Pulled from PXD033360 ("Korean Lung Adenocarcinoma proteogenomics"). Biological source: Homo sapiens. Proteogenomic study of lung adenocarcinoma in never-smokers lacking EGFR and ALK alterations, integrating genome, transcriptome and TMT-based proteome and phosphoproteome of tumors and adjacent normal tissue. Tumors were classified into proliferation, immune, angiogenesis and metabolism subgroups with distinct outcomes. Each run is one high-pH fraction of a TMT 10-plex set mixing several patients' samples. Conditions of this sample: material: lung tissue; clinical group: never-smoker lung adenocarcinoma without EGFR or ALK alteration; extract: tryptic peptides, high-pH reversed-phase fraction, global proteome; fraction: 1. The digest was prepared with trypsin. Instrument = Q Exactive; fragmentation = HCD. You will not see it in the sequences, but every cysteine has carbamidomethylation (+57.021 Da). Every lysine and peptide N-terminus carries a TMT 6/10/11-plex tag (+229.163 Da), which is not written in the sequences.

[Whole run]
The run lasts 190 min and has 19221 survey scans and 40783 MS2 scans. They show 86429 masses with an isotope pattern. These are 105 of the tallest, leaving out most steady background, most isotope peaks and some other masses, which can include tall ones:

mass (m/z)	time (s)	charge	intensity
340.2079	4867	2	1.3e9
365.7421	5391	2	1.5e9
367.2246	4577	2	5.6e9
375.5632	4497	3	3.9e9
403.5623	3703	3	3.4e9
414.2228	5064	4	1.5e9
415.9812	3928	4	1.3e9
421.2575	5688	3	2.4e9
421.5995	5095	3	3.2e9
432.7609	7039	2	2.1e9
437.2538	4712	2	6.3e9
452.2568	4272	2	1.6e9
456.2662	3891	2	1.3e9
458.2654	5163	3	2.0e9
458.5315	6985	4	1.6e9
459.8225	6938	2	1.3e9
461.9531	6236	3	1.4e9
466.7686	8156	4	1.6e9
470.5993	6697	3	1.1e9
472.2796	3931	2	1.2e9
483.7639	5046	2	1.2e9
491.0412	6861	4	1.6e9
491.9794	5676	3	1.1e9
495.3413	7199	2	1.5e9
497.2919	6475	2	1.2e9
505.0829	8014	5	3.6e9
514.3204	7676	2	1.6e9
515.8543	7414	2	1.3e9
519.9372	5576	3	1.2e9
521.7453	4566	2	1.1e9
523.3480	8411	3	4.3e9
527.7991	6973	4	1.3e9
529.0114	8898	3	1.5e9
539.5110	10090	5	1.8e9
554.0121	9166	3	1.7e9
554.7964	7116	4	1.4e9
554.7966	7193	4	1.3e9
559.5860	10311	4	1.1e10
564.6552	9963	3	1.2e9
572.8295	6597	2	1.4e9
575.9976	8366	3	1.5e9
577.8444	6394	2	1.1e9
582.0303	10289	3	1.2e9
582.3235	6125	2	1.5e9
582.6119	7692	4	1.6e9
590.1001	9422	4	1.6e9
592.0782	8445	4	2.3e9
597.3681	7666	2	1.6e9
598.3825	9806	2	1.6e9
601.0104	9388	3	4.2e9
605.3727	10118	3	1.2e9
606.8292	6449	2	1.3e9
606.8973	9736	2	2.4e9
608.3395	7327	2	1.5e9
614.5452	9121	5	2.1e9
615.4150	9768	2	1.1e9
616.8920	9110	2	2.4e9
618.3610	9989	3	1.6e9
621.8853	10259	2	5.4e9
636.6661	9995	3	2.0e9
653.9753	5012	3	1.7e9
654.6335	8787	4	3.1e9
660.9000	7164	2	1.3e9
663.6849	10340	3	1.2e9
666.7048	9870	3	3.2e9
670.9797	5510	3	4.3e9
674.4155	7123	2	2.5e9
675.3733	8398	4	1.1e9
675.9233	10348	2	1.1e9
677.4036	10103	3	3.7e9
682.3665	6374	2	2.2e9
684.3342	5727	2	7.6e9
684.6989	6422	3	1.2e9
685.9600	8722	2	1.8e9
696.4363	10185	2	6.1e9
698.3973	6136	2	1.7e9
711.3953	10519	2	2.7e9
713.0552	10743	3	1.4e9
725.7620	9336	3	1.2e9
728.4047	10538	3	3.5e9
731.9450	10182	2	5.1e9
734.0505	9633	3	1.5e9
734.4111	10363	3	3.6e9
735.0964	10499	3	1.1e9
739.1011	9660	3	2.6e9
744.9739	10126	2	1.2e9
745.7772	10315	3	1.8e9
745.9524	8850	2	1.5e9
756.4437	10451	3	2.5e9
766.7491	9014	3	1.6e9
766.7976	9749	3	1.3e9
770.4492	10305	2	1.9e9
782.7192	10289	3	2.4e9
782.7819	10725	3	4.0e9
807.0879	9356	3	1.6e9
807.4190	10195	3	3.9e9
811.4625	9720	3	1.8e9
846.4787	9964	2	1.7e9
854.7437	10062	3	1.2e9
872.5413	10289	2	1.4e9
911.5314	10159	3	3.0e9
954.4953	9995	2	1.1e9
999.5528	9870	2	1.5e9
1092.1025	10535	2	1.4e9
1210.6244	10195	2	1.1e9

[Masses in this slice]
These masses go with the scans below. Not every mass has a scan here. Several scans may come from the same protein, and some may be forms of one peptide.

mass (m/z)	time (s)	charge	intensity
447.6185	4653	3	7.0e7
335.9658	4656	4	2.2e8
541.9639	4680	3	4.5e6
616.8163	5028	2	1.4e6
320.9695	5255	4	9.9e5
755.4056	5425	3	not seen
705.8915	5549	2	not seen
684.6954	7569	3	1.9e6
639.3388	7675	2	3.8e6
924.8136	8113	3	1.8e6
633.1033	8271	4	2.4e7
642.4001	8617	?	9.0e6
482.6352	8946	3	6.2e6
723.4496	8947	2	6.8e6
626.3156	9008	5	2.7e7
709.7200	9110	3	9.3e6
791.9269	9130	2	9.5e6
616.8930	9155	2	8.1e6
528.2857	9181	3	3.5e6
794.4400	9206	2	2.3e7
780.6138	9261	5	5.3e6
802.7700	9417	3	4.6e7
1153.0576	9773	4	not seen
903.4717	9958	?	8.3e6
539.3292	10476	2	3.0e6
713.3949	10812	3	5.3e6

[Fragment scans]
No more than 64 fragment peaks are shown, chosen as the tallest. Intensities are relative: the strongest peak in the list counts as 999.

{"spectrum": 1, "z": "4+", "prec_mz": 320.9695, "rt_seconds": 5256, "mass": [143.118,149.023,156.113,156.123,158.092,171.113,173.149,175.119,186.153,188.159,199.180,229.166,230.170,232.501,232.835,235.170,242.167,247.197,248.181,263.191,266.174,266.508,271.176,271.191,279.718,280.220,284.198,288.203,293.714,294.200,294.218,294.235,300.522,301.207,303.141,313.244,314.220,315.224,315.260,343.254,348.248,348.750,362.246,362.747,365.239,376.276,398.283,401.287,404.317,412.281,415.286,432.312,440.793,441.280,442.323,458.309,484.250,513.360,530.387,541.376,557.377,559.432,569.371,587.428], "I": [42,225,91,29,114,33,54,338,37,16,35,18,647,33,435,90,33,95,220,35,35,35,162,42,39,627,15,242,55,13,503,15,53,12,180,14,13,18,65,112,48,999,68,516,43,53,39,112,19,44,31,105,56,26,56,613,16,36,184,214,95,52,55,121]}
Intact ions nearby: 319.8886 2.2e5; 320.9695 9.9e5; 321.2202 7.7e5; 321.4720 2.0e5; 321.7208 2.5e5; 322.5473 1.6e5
Candidate peptides: {"KHVGLLR": "almost certain, 99%"}
Interpreted peaks: 158.092 y1-NH3, 175.119 y1, 230.170 cleaved tag, 242.167 b2+++, 271.176 y2-NH3, 284.198 internal GLL, 288.203 y2, 294.200 b4+++, 294.218 b1++, 362.747 b2++, 401.287 y3, 412.281 b3++, 440.793 b4++, 441.280 y4-NH3, 458.309 y4, 557.377 y5, 559.432 a1, 587.428 b1

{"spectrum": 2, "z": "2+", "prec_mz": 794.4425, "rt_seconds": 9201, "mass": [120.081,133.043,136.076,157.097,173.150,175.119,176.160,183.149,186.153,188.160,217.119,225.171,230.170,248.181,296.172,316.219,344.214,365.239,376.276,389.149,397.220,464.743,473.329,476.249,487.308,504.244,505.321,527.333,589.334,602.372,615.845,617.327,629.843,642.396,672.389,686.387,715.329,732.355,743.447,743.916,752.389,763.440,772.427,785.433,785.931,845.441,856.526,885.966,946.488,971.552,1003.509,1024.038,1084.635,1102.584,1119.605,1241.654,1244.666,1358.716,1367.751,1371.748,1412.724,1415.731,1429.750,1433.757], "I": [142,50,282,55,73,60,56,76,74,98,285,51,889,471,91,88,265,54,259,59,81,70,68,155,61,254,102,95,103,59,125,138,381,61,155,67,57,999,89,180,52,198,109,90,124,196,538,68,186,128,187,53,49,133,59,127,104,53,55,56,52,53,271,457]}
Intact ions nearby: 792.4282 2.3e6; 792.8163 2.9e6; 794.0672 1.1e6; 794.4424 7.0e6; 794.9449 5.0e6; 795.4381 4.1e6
Candidate peptides: {"NCIDITGVRLPT": "almost certain, 99%"}
Interpreted peaks: 133.043 immonium C(cam), 157.097 internal GV, 217.119 y2, 230.170 cleaved tag, 316.219 a1, 344.214 b1, 389.149 internal CID, 476.249 a2, 504.244 b2, 589.334 a3, 617.327 b3, 629.843 b9++, 642.396 y6, 686.387 b10++, 715.329 b4-NH3, 732.355 b4, 743.447 y7, 785.433 precursor-H2O++, 785.931 precursor-NH3++, 845.441 b5, 856.526 y8, 946.488 b6, 971.552 y9, 1003.509 b7, 1084.635 y10, 1102.584 b8, 1241.654 b9-NH3, 1244.666 y11

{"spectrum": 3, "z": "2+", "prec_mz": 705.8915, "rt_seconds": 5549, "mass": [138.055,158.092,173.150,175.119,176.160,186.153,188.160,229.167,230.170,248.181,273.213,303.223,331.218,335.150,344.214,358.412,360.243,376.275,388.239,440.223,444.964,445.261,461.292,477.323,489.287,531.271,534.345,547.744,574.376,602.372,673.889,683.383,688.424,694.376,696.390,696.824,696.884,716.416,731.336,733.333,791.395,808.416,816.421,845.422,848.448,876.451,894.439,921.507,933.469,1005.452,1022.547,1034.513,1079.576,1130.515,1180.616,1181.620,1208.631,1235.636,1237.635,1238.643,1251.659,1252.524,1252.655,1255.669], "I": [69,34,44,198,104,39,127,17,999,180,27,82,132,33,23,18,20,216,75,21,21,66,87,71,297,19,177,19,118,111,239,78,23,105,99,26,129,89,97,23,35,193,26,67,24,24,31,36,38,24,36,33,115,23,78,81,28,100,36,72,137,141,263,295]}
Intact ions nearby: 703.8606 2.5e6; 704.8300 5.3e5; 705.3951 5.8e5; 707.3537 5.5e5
Candidate peptides: {"TGTINCGTK as its M+1 isotope": "highly likely, 90%"}
Interpreted peaks: 230.170 cleaved tag, 303.223 a1, 331.218 b1, 360.243 a2, 376.275 y1, 388.239 b2, 461.292 a3, 477.323 y2, 489.287 b3, 534.345 y3, 574.376 a4, 602.372 b4, 688.424 a5, 694.376 y4, 696.390 precursor-H2O++, 696.884 precursor-NH3++, 716.416 b5, 791.395 y5-NH3, 808.416 y5, 848.448 a6, 876.451 b6, 921.507 y6, 933.469 b7, 1022.547 y7, 1034.513 b8, 1079.576 y8

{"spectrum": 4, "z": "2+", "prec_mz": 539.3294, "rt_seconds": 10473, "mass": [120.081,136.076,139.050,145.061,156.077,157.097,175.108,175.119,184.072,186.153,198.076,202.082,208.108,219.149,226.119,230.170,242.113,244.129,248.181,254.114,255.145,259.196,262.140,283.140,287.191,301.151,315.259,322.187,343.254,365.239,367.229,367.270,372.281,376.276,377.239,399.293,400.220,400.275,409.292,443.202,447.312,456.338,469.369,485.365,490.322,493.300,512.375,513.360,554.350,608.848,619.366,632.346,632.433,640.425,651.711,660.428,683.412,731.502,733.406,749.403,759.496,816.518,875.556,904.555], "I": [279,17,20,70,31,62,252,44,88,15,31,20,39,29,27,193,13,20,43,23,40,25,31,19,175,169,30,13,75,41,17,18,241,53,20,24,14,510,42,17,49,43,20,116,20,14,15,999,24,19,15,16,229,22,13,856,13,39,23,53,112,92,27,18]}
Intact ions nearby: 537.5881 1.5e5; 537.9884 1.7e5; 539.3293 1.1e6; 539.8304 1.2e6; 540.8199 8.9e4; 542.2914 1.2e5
Candidate peptides: {"GILFVGSGV": "almost certain, 99%"}
Interpreted peaks: 120.081 immonium F, 145.061 internal GS, 157.097 y2-H2O, 175.108 y2, 184.072 internal GSG-H2O, 202.082 internal GSG, 230.170 cleaved tag, 244.129 y3-H2O, 259.196 a1, 262.140 y3, 287.191 b1, 301.151 y4-H2O, 372.281 a2, 400.220 y5-H2O, 400.275 b2, 485.365 a3, 513.360 b3, 632.433 a4, 660.428 b4, 731.502 a5, 759.496 b5, 816.518 b6

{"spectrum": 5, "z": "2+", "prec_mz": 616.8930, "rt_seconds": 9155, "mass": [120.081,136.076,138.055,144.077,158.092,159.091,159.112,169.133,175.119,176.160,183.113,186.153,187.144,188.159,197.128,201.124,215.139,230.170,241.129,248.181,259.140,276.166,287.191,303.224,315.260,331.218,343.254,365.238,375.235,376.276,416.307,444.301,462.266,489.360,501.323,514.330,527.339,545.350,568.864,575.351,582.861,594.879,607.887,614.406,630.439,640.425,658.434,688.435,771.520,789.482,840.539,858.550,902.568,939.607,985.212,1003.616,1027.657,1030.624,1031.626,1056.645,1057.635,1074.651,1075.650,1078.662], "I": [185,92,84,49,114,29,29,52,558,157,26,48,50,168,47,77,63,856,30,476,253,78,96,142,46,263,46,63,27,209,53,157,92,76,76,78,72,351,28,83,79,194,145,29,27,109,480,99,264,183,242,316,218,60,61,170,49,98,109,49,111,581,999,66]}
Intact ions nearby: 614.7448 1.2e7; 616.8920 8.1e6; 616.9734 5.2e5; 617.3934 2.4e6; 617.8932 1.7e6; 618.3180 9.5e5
Candidate peptides: {"TLTLLSVTR": "almost certain, 99%"}
Interpreted peaks: 158.092 y1-NH3, 175.119 y1, 183.113 internal LS-H2O, 187.144 internal LT-CO, 197.128 internal LT-H2O, 201.124 internal LS, 215.139 internal LT, 230.170 cleaved tag, 259.140 y2-NH3, 276.166 y2, 303.224 a1, 331.218 b1, 375.235 y3, 416.307 a2, 444.301 b2, 462.266 y4, 527.339 b3-H2O, 545.350 b3, 575.351 y5, 607.887 precursor-H2O++, 630.439 a4, 640.425 b4-H2O, 658.434 b4, 688.435 y6, 771.520 b5, 789.482 y7, 840.539 b6-H2O, 858.550 b6, 902.568 y8, 939.607 b7-H2O

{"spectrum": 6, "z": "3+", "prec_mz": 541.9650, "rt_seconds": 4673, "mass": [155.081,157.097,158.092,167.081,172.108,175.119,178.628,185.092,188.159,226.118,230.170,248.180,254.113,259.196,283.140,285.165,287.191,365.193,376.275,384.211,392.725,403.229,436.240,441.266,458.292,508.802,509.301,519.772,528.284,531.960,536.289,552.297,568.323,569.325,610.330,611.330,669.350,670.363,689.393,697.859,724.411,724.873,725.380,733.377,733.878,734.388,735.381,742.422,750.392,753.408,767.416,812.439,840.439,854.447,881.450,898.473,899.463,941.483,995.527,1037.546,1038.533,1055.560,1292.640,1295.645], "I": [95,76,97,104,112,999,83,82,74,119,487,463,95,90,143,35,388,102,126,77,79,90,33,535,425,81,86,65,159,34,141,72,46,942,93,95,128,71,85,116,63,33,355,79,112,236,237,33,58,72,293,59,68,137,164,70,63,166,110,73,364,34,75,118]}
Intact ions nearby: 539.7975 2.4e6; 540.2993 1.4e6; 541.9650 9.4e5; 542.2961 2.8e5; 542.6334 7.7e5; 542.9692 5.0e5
Candidate peptides: {"GPGQPSSPQRLDR": "almost certain, 99%"}
Interpreted peaks: 155.081 internal PG, 157.097 internal PS-CO, 158.092 y1-NH3, 167.081 internal PS-H2O, 175.119 y1, 185.092 internal PS, 226.118 internal QP, 230.170 cleaved tag, 259.196 a1, 283.140 internal PGQ, 285.165 internal QR, 287.191 b1, 384.211 y6-NH3++, 392.725 y6++, 403.229 y3, 436.240 y7++, 441.266 b3, 519.772 y9-NH3++, 528.284 y9++, 536.289 precursor-NH3+++, 552.297 b4-NH3, 569.325 b4, 610.330 internal PQRLD, 611.330 b10++, 669.350 y12++, 670.363 y5-NH3, 725.380 b12++, 753.408 b6, 767.416 y6-NH3, 812.439 precursor++, 840.439 b7, 854.447 y7-NH3, 941.483 y8-NH3, 1037.546 y9-H2O, 1038.533 y9-NH3, 1055.560 y9

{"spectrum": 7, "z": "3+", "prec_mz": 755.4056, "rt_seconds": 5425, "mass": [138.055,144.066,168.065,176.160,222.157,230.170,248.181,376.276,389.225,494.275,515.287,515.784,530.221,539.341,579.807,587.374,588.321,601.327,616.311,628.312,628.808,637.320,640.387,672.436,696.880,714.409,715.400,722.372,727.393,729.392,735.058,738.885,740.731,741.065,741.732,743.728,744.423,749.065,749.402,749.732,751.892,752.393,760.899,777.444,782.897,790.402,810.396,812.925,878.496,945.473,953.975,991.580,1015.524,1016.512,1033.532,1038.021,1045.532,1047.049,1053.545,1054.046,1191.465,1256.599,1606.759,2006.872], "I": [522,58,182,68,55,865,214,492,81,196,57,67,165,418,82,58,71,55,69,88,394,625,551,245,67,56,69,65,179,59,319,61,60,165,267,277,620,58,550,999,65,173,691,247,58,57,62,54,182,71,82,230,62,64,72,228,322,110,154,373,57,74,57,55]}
Candidate peptides: {"SVGRDEREDITHTYK": "almost certain, 99%"}
Interpreted peaks: 230.170 cleaved tag, 376.276 y1, 389.225 y4++, 515.287 b7++, 515.784 b7++ isotope, 530.221 internal DERE, 539.341 y2, 579.807 b8++, 628.312 b9-H2O++, 628.808 b9-NH3++, 637.320 b9++, 640.387 y3, 727.393 b5-NH3, 744.423 b5, 749.402 precursor-H2O+++, 749.732 precursor-NH3+++, 751.892 y10-H2O++, 752.393 y10-NH3++, 760.899 y10++, 777.444 y4, 812.925 b12++, 878.496 y5, 991.580 y6, 1256.599 b9-NH3

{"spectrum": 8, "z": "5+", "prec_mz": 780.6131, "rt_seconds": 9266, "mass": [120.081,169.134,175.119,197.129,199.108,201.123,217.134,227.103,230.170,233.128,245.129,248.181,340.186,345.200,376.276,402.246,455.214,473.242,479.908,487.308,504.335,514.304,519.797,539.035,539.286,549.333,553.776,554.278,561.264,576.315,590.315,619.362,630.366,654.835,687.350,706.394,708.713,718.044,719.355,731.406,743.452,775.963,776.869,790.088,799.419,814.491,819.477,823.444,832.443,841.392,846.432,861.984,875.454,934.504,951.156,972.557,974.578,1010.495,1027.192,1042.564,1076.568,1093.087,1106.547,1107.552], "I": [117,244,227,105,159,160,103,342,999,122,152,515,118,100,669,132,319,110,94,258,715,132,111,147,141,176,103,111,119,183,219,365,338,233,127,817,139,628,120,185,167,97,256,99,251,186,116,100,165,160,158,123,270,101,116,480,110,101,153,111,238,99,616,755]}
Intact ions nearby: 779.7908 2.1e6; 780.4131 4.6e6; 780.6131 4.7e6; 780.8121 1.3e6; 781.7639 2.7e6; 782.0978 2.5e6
Candidate peptides: {"DRWINAGHEEDELKPFVEPELDISDQK as its M+2 isotope": "almost certain, 99%"}
Interpreted peaks: 120.081 immonium F, 199.108 internal EP-CO, 201.123 internal IS, 217.134 internal PF-CO, 227.103 internal EP, 230.170 cleaved tag, 245.129 internal PF, 340.186 internal PEL, 345.200 b1, 376.276 y1, 455.214 internal VEPE, 473.242 internal PFVE, 479.908 b10+++, 487.308 y2-NH3, 504.335 y2, 561.264 b12+++, 590.315 b8++, 619.362 y3, 654.835 b9++, 706.394 y4, 718.044 b14+++, 719.355 b10++, 776.869 b11++, 799.419 b16+++, 819.477 y5, 832.443 b17+++, 841.392 b12++, 875.454 b18+++, 934.504 y6, 1042.564 b7, 1076.568 b14++

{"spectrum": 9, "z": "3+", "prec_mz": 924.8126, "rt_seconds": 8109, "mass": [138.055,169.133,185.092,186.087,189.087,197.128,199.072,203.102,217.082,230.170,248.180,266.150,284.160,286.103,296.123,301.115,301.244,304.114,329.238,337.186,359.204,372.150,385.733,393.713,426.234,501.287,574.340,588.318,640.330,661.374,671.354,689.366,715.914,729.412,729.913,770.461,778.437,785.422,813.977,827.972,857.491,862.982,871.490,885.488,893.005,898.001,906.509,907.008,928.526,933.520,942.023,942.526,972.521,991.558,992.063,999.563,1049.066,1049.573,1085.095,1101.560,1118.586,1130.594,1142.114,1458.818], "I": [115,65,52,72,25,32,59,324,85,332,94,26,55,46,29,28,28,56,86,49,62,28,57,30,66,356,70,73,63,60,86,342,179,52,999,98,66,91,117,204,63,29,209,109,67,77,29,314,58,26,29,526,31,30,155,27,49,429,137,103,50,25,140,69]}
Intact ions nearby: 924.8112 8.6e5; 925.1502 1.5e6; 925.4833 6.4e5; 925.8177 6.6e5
Candidate peptides: {"VGDSTPVSEKPVSAAVDANASESP": "almost certain, 99%"}
Interpreted peaks: 169.133 internal PV-CO, 185.092 y2-H2O, 186.087 internal AN, 189.087 internal ST, 197.128 internal PV, 199.072 internal SE-H2O, 203.102 y2, 217.082 internal SE, 230.170 cleaved tag, 266.150 internal PVS-H2O, 284.160 internal PVS, 286.103 internal DST-H2O, 301.115 internal DAN, 301.244 a1, 304.114 internal DST, 329.238 b1, 372.150 internal DANA, 426.234 internal PVSAA, 501.287 b3, 574.340 internal SEK, 588.318 b4, 661.374 a5, 671.354 b5-H2O, 689.366 b5, 729.913 b10++, 770.461 internal PVSEK, 778.437 b11++, 827.972 b12++, 857.491 a7, 862.982 b13-NH3++, 871.490 b13++, 885.488 b7, 898.001 b14-H2O++, 907.008 b14++, 933.520 b15-H2O++, 942.526 b15++, 972.521 b8, 992.063 b16++, 1049.573 b17++, 1085.095 b18++, 1101.560 b9, 1142.114 b19++, 1458.818 b10

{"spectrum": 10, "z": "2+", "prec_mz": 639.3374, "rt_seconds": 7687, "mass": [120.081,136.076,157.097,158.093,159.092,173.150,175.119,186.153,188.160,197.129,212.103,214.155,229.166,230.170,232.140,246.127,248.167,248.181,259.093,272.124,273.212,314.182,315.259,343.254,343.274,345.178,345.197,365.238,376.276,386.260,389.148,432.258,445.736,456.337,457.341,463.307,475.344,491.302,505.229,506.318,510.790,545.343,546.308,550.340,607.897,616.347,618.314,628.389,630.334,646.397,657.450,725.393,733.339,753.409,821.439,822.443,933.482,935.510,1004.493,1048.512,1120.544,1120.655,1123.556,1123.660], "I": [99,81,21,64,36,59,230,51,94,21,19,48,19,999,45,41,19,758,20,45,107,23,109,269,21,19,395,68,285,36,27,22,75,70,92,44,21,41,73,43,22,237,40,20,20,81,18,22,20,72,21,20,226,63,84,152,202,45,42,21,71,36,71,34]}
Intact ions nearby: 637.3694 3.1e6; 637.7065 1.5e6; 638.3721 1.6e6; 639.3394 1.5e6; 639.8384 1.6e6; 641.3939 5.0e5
Candidate peptides: {"N[Deamidated]CIDITGVR": "almost certain, 99%"}
Interpreted peaks: 158.093 y1-NH3, 175.119 y1, 230.170 cleaved tag, 314.182 y3-NH3, 345.197 b1, 389.148 internal CID, 432.258 y4, 505.229 b2, 545.343 y5, 618.314 b3, 630.334 precursor-H2O++, 733.339 b4, 933.482 y8, 1004.493 b7

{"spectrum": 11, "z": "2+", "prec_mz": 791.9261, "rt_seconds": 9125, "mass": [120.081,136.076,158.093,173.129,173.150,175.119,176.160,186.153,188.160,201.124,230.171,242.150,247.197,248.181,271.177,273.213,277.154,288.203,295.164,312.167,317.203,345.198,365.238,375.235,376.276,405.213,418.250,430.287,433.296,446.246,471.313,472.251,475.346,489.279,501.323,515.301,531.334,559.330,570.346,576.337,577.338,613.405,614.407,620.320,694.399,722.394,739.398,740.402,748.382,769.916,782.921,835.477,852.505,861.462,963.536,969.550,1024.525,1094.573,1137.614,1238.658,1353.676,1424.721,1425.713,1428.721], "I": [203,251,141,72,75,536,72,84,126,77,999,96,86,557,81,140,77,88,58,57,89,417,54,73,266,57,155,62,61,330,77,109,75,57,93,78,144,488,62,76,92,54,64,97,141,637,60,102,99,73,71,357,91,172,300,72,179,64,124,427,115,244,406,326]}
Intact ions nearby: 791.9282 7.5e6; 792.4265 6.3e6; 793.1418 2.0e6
Candidate peptides: {"N[Deamidated]TLYLQMNSLR": "almost certain, 99%"}
Interpreted peaks: 136.076 immonium Y, 158.093 y1-NH3, 173.129 internal SL-CO, 175.119 y1, 201.124 internal SL, 230.171 cleaved tag, 242.150 internal LQ, 271.177 y2-NH3, 277.154 internal LY, 288.203 y2, 317.203 a1, 345.198 b1, 375.235 y3, 405.213 internal YLQ, 418.250 a2, 446.246 b2, 472.251 y4-NH3, 489.279 y4, 531.334 a3, 559.330 b3, 620.320 y5, 694.399 a4, 722.394 b4, 748.382 y6, 782.921 precursor-H2O++, 835.477 b5, 861.462 y7, 963.536 b6, 1024.525 y8, 1094.573 b7, 1137.614 y9, 1238.658 y10

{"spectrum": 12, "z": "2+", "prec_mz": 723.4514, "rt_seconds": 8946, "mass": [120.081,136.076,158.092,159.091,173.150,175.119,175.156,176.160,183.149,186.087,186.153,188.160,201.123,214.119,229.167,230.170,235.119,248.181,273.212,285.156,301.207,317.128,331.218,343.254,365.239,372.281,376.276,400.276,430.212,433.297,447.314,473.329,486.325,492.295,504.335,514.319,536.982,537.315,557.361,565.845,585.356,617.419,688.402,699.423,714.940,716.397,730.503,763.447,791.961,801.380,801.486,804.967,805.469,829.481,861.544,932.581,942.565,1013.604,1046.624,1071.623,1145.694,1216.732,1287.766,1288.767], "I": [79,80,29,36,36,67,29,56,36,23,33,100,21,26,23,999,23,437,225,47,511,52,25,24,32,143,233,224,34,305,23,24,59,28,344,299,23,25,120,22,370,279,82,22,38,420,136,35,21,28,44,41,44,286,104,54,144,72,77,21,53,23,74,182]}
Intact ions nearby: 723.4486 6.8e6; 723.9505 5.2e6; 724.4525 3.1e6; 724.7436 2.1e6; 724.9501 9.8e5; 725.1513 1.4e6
Candidate peptides: {"AVNAMILAGK": "almost certain, 99%"}
Interpreted peaks: 158.092 internal NA-CO, 186.087 internal NA, 214.119 internal VN, 230.170 cleaved tag, 273.212 a1, 285.156 internal VNA, 301.207 b1, 317.128 internal NAM, 372.281 a2, 376.276 y1, 400.276 b2, 430.212 internal NAMI, 433.297 y2, 486.325 a3, 504.335 y3, 514.319 b3, 557.361 a4, 585.356 b4, 617.419 y4, 688.402 a5, 714.940 precursor-NH3++, 716.397 b5, 730.503 y5, 801.486 a6, 829.481 b6, 861.544 y6, 932.581 y7, 942.565 b7, 1013.604 b8, 1046.624 y8, 1145.694 y9

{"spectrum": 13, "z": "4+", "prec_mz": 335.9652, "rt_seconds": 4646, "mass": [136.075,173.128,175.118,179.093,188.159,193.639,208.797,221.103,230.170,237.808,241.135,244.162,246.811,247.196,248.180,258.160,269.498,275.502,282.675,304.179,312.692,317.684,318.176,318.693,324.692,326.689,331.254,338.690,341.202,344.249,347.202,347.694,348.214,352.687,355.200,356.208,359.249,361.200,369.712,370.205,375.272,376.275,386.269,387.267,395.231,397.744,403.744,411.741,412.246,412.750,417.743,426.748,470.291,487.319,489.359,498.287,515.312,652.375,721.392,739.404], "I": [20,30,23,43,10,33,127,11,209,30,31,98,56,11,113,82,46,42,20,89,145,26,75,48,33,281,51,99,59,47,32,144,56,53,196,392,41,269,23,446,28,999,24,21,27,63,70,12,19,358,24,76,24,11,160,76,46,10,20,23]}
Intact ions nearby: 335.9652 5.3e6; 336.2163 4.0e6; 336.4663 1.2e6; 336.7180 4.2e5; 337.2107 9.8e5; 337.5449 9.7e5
Candidate peptides: {"REHSLIK": "almost certain, 99%"}
Interpreted peaks: 193.639 b1++, 230.170 cleaved tag, 258.160 b2++, 317.684 b3-H2O++, 318.176 b3-NH3++, 326.689 b3++, 359.249 y1-NH3, 361.200 b4-H2O++, 370.205 b4++, 376.275 y1, 386.269 b1, 417.743 b5-H2O++, 426.748 b5++, 487.319 a2, 489.359 y2, 498.287 b2-NH3, 515.312 b2, 652.375 b3, 721.392 b4-H2O, 739.404 b4

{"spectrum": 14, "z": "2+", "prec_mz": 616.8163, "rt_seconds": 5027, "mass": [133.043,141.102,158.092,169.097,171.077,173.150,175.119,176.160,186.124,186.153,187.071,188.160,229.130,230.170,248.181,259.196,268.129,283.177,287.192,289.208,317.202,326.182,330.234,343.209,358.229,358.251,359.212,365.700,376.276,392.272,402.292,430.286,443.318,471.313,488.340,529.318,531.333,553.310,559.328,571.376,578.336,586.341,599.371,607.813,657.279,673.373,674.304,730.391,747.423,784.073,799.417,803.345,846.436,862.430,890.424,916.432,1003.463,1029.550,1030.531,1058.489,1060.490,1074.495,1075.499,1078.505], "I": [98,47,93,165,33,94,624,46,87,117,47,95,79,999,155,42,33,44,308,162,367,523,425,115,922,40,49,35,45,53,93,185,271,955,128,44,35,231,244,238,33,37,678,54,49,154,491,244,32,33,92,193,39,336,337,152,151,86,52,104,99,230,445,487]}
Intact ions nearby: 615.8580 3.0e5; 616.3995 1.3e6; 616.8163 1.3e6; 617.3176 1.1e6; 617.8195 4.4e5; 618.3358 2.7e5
Candidate peptides: {"SLEGGGCPAR": "almost certain, 99%"}
Interpreted peaks: 133.043 immonium C(cam), 158.092 y1-NH3, 175.119 y1, 229.130 y2-NH3, 230.170 cleaved tag, 289.208 a1, 317.202 b1, 326.182 y3-NH3, 343.209 y3, 402.292 a2, 430.286 b2, 531.333 a3, 559.328 b3, 607.813 precursor-H2O++, 657.279 y7-NH3, 673.373 b5, 674.304 y7, 730.391 b6, 803.345 y8, 862.430 a7, 890.424 b7, 916.432 y9

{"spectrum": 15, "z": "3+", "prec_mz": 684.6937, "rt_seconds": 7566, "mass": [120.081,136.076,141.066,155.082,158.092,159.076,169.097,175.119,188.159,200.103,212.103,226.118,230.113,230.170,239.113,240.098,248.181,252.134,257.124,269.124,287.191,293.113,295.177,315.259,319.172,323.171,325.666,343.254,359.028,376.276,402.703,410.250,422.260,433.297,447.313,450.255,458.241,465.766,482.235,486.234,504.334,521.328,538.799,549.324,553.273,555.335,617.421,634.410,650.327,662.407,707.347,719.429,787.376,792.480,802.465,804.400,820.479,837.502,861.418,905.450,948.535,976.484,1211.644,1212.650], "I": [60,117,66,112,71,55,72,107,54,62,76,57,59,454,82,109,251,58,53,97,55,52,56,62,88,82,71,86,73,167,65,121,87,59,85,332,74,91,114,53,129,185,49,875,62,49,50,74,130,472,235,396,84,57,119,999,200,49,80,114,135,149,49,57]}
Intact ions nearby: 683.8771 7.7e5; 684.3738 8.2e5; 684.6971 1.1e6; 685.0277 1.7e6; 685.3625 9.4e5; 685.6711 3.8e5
Candidate peptides: {"GYVIGTQQATPGPAYSGR": "almost certain, 99%"}
Interpreted peaks: 136.076 immonium Y, 141.066 internal GT-H2O, 155.082 internal PG, 158.092 y1-NH3, 159.076 internal GT, 169.097 internal PA, 175.119 y1, 200.103 internal QA, 212.103 internal TQ-H2O, 226.118 internal GPA, 230.113 internal TQ, 230.170 cleaved tag, 252.134 internal PGP, 257.124 internal QQ, 287.191 b1, 319.172 y3, 323.171 internal PGPA, 325.666 y6++, 402.703 y8++, 422.260 a2, 450.255 b2, 482.235 y4, 486.234 internal PGPAY, 521.328 a3, 549.324 b3, 553.273 y5, 634.410 a4, 650.327 y6, 662.407 b4, 707.347 y7, 719.429 b5, 787.376 y8-NH3, 792.480 a6, 802.465 b6-H2O, 804.400 y8, 820.479 b6, 905.450 y9, 948.535 b7, 976.484 y10

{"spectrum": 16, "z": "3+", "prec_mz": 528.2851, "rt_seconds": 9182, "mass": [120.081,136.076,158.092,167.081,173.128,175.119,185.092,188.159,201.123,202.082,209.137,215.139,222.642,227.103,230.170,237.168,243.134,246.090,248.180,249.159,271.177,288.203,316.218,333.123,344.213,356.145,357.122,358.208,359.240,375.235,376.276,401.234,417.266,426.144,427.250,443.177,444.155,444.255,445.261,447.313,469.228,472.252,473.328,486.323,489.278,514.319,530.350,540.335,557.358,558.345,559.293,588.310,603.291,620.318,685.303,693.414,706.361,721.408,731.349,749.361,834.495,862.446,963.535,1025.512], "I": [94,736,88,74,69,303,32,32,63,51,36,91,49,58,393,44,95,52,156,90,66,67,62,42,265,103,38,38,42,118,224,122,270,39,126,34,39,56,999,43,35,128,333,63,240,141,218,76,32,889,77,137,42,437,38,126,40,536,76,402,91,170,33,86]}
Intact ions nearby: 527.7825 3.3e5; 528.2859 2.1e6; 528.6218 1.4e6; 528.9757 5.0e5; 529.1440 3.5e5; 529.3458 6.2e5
The same neutral mass as scan 11, in a different charge state. A modification may sit on another residue here, which would move the fragments between the two sites. The peaks in common include scan 11's b6, y1, y2, y3, y4 and y5.
Candidate peptides: {"NTLYLQ[Deamidated]MNSLR": "almost certain, 99%"}
Interpreted peaks: 136.076 immonium Y, 158.092 y1-NH3, 173.128 internal SL-CO, 175.119 y1, 201.123 internal SL, 202.082 internal NS, 215.139 internal TL, 230.170 cleaved tag, 243.134 internal LQ[Deamidated], 246.090 internal MN, 271.177 y2-NH3, 288.203 y2, 316.218 a1, 333.123 internal MNS, 344.213 b1, 358.208 y3-NH3, 375.235 y3, 417.266 a2, 427.250 b2-H2O, 445.261 b2, 472.252 y4-NH3, 489.278 y4, 530.350 a3, 540.335 b3-H2O, 558.345 b3, 603.291 y5-NH3, 620.318 y5, 693.414 a4, 721.408 b4, 731.349 y6-H2O, 749.361 y6, 834.495 b5, 862.446 y7, 963.535 b6, 1025.512 y8

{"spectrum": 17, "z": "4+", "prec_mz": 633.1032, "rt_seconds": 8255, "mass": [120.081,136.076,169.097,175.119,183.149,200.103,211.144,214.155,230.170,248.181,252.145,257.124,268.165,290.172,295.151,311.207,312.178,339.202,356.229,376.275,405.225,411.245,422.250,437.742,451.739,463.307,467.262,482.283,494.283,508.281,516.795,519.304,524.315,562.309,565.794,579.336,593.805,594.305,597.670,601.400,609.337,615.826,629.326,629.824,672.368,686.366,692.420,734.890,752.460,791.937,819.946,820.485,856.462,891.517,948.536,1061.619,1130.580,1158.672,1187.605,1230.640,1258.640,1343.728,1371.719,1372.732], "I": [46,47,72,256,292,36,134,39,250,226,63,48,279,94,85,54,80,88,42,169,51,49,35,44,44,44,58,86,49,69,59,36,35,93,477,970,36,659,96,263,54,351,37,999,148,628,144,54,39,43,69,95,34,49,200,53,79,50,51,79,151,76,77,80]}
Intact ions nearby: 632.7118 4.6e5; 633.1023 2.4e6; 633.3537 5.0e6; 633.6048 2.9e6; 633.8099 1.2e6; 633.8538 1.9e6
Candidate peptides: {"RAPTCSLDGALPLGAQIPAVHR": "almost certain, 99%"}
Interpreted peaks: 169.097 internal AP, 175.119 y1, 183.149 internal LP-CO, 200.103 internal AQ, 211.144 internal LP, 230.170 cleaved tag, 257.124 internal GAQ, 268.165 internal PLG, 290.172 y5++, 295.151 y2-NH3, 312.178 y2, 339.202 internal QIP, 405.225 internal PAVH, 411.245 y3, 451.739 b6++, 467.262 internal PLGAQ, 482.283 y4, 508.281 b7++, 562.309 y5-NH3, 565.794 b8++, 579.336 y5, 594.305 b9++, 629.824 b10++, 686.366 b11++, 692.420 y6, 734.890 b12++, 819.946 b14++, 820.485 y7, 891.517 y8, 948.536 y9, 1061.619 y10, 1130.580 b8, 1158.672 y11, 1187.605 b9, 1230.640 a10, 1258.640 b10, 1343.728 a11, 1371.719 b11, 1372.732 b11 isotope

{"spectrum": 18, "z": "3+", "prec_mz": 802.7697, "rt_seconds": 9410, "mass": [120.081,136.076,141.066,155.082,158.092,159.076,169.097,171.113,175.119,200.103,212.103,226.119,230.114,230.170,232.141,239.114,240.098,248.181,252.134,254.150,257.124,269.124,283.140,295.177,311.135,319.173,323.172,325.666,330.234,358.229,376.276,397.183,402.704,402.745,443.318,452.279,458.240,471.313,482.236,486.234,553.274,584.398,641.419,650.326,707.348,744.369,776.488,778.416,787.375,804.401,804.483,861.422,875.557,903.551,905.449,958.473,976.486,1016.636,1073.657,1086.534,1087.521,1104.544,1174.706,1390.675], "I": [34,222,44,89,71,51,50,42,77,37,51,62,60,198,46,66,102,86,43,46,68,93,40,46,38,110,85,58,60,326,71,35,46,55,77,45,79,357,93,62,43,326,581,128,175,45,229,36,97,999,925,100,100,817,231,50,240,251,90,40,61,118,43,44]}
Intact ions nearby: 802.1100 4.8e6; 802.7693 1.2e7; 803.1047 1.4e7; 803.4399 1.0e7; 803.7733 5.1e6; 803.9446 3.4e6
Compared with scan 15, this peptide measures about 354.23 Da heavier. Recurring here: scan 15's y5, y6, y6++, y7, y8, y8++, y9 and y10. Shifted by that mass: that scan's b1 to 641.419 (b4 here), b2 to 804.483 (b5 here), b3 to 903.551 (b6 here), b4 to 1016.636 (b7 here), b5 to 1073.657 (b8 here).
Candidate peptides: {"QIIGYVIGTQQATPGPAYSGR": "almost certain, 99%"}
Interpreted peaks: 136.076 immonium Y, 141.066 internal GT-H2O, 155.082 internal PG, 158.092 y1-NH3, 159.076 internal GT, 169.097 internal PA, 171.113 internal IG, 175.119 y1, 200.103 internal QA, 212.103 internal TQ-H2O, 226.119 internal GPA, 230.114 internal TQ, 230.170 cleaved tag, 232.141 y2, 252.134 internal PGP, 257.124 internal QQ, 319.173 y3, 323.172 internal PGPA, 325.666 y6++, 330.234 a1, 358.229 b1, 402.704 y8++, 443.318 a2, 471.313 b2, 482.236 y4, 486.234 internal PGPAY, 553.274 y5, 584.398 b3, 641.419 b4, 650.326 y6, 707.348 y7, 776.488 a5, 787.375 y8-NH3, 804.401 y8, 804.483 b5, 875.557 a6, 903.551 b6, 905.449 y9, 958.473 y10-H2O, 976.486 y10, 1016.636 b7, 1073.657 b8, 1086.534 y11-H2O, 1087.521 y11-NH3, 1104.544 y11, 1174.706 b9, 1390.675 y14

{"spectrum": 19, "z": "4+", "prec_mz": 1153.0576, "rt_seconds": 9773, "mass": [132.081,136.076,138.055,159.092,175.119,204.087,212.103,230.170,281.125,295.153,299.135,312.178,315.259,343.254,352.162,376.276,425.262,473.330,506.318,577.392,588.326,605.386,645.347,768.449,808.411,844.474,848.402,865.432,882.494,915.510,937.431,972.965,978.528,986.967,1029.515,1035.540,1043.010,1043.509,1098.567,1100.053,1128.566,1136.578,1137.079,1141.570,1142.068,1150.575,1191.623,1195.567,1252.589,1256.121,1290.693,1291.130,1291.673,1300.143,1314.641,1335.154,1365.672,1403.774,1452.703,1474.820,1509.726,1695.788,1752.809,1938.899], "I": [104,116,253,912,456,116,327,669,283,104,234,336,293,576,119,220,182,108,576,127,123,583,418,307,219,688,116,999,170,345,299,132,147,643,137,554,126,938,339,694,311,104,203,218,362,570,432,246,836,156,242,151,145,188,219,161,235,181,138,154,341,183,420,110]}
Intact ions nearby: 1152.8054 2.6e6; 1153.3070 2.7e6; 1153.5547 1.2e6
Candidate peptides: {"LYVYNTDTDNCREVIITPNSAWGGEGSLGCGIGYGYLHR as its M+2 isotope": "almost certain, 99%"}
Interpreted peaks: 136.076 immonium Y, 159.092 immonium W, 175.119 y1, 212.103 internal PN, 230.170 cleaved tag, 281.125 internal PNS-H2O, 295.153 y2-NH3, 299.135 internal PNS, 312.178 y2, 315.259 a1, 343.254 b1, 425.262 y3, 506.318 b2, 577.392 a3, 588.326 y4, 605.386 b3, 645.347 y5, 768.449 b4, 808.411 y6, 848.402 y16++, 865.432 y7, 882.494 b5, 937.431 b13++, 986.967 b14++, 1035.540 y9, 1043.509 b15++, 1098.567 b7, 1100.053 b16++, 1141.570 b17-H2O++, 1142.068 b17-NH3++, 1150.575 b17++, 1195.567 y10, 1252.589 y11, 1256.121 b19++, 1291.130 b20-NH3++, 1314.641 b9, 1335.154 b21++, 1365.672 y12, 1452.703 y13, 1509.726 y14, 1695.788 y16, 1752.809 y17, 1938.899 y18

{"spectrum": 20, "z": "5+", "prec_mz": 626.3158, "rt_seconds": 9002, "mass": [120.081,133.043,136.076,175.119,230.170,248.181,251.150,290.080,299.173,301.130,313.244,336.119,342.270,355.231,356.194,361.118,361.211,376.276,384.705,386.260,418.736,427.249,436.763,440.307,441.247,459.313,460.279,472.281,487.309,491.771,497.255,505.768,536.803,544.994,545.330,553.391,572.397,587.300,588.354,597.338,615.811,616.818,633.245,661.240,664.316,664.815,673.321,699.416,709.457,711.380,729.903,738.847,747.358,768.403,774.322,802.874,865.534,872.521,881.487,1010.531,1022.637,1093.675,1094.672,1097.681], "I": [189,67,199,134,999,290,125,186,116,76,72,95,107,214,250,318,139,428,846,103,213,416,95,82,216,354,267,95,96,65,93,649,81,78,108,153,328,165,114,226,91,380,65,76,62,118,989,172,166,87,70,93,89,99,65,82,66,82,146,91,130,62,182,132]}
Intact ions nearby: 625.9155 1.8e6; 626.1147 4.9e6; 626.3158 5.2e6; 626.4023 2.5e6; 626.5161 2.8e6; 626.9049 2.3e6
Candidate peptides: {"MVHNGIEYGDMQLICEAYHLM[Oxidation]K as its M+1 isotope": "highly likely, 90%"}
Interpreted peaks: 133.043 immonium C(cam), 136.076 immonium Y, 230.170 cleaved tag, 251.150 internal HL, 290.080 internal CE, 299.173 b3++, 301.130 internal YH, 336.119 internal YGD, 355.231 internal QLI, 356.194 b4++, 361.118 internal CEA, 361.211 b1, 376.276 y1, 384.705 b5++, 441.247 b6++, 459.313 y2-CH4SO, 460.279 b2, 497.255 b7-NH3++, 505.768 b7++, 572.397 y3-CH4SO, 587.300 b8++, 597.338 b3, 615.811 b9++, 664.316 b10-H2O++, 664.815 b10-NH3++, 673.321 b10++, 709.457 y4-CH4SO, 711.380 b4, 738.847 b11++, 768.403 b5, 802.874 b12++, 872.521 y5-CH4SO, 881.487 b6, 1010.531 b7

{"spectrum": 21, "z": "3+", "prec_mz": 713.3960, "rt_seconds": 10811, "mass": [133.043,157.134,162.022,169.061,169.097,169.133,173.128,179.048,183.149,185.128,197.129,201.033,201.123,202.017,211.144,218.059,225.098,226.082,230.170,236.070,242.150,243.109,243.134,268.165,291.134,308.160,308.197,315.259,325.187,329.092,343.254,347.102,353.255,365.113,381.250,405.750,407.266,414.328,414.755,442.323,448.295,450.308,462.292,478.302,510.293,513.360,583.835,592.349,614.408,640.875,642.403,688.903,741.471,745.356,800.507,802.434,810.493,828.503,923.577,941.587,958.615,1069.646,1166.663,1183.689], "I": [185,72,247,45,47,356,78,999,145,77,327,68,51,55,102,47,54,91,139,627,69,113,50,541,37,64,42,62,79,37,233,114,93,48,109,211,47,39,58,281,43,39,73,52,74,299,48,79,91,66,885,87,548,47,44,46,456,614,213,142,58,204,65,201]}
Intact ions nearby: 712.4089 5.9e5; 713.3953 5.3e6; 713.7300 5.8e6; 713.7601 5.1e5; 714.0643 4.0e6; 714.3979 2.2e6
Candidate peptides: {"LVAEVSLQNPLPVALEGC": "almost certain, 99%"}
Interpreted peaks: 133.043 immonium C(cam), 157.134 internal AL-CO, 169.133 internal PV-CO, 173.128 internal SL-CO, 179.048 y1, 183.149 internal PL-CO, 185.128 internal AL, 197.129 internal PV, 201.123 internal SL, 211.144 internal PL, 218.059 y2-H2O, 230.170 cleaved tag, 236.070 y2, 242.150 internal LQ, 243.109 internal QN, 243.134 internal LE, 268.165 internal PVA, 308.197 internal PLP, 315.259 a1, 325.187 internal NPL, 343.254 b1, 347.102 y3-H2O, 365.113 y3, 381.250 internal LPVA, 407.266 internal PLPV, 414.328 a2, 442.323 b2, 478.302 internal PLPVA, 510.293 internal PVALE, 513.360 b3, 614.408 a4, 642.403 b4, 741.471 b5, 745.356 y7, 800.507 a6, 810.493 b6-H2O, 828.503 b6, 923.577 b7-H2O, 941.587 b7, 1069.646 b8, 1166.663 b9-NH3, 1183.689 b9

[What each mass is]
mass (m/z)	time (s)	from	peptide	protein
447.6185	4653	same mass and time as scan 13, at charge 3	REHSLIK	LMAN2
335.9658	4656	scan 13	REHSLIK	LMAN2
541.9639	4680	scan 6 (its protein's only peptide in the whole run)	GPGQPSSPQRLDR	CD2BP2 (rests on one peptide)
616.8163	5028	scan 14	SLEGGGCPAR	FHOD1
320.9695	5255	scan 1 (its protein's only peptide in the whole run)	KHVGLLR	MRE11 (rests on one peptide)
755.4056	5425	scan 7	SVGRDEREDITHTYK	TGM2
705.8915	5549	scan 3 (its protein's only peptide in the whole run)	TGTINCGTK as its M+1 isotope	ZNF451 (rests on one peptide)
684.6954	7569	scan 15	GYVIGTQQATPGPAYSGR	CEACAM5 (or a close relative)
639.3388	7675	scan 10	N[Deamidated]CIDITGVR	LMAN2
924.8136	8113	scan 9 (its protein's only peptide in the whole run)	VGDSTPVSEKPVSAAVDANASESP	GORASP2 (rests on one peptide)
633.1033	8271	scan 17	RAPTCSLDGALPLGAQIPAVHR	FHOD1
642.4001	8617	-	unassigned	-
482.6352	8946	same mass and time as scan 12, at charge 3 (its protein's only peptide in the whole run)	AVNAMILAGK	BAIAP2L1 (rests on one peptide)
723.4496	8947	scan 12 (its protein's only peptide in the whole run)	AVNAMILAGK	BAIAP2L1 (rests on one peptide)
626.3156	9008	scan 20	MVHNGIEYGDMQLICEAYHLM[Oxidation]K as its M+1 isotope	PGD
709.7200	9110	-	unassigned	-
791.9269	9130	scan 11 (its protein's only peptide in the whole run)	N[Deamidated]TLYLQMNSLR	IGHV3-53 (or a close relative) (rests on one peptide)
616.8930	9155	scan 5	TLTLLSVTR	CEACAM5 (or a close relative)
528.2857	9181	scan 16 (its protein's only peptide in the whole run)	NTLYLQ[Deamidated]MNSLR	IGHV3-53 (or a close relative) (rests on one peptide)
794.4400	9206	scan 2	NCIDITGVRLPT	LMAN2
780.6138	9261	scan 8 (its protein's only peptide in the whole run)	DRWINAGHEEDELKPFVEPELDISDQK as its M+2 isotope	MARK3 (rests on one peptide)
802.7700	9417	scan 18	QIIGYVIGTQQATPGPAYSGR	CEACAM5
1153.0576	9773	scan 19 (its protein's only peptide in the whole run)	LYVYNTDTDNCREVIITPNSAWGGEGSLGCGIGYGYLHR as its M+2 isotope	GORASP2 (rests on one peptide)
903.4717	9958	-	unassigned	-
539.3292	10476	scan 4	GILFVGSGV	PGD
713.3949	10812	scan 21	LVAEVSLQNPLPVALEGC	TGM2

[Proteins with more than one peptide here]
- Scans 2, 10 and 13: 3 peptides of Vesicular integral-membrane protein VIP36 (LMAN2, Q12907). These scans cover residues 56-62 and 238-249 of its 356 residues.
- Scans 4 and 20: 2 peptides of 6-phosphogluconate dehydrogenase, decarboxylating (PGD, P52209). These scans cover residues 120-128 and 185-206 of its 483 residues.
- Scans 5, 15 and 18: 3 peptides of Cell adhesion molecule CEACAM5 (CEACAM5, P06731). These scans cover residues 78-98 and 377-385 of its 702 residues. 2 of the peptides could also come from a close relative.
- Scans 7 and 21: 2 peptides of Protein-glutamine gamma-glutamyltransferase 2 (TGM2, P21980). These scans cover residues 430-444 and 603-620 of its 687 residues.
- Scans 9 and 19: 2 peptides of Golgi reassembly-stacking protein 2 (GORASP2, Q9H8Y8). These scans cover residues 163-201 and 429-452 of its 452 residues.
- Scans 14 and 17: 2 peptides of FH1/FH2 domain-containing protein 1 (FHOD1, Q9Y613). These scans cover residues 39-60 and 367-376 of its 1164 residues.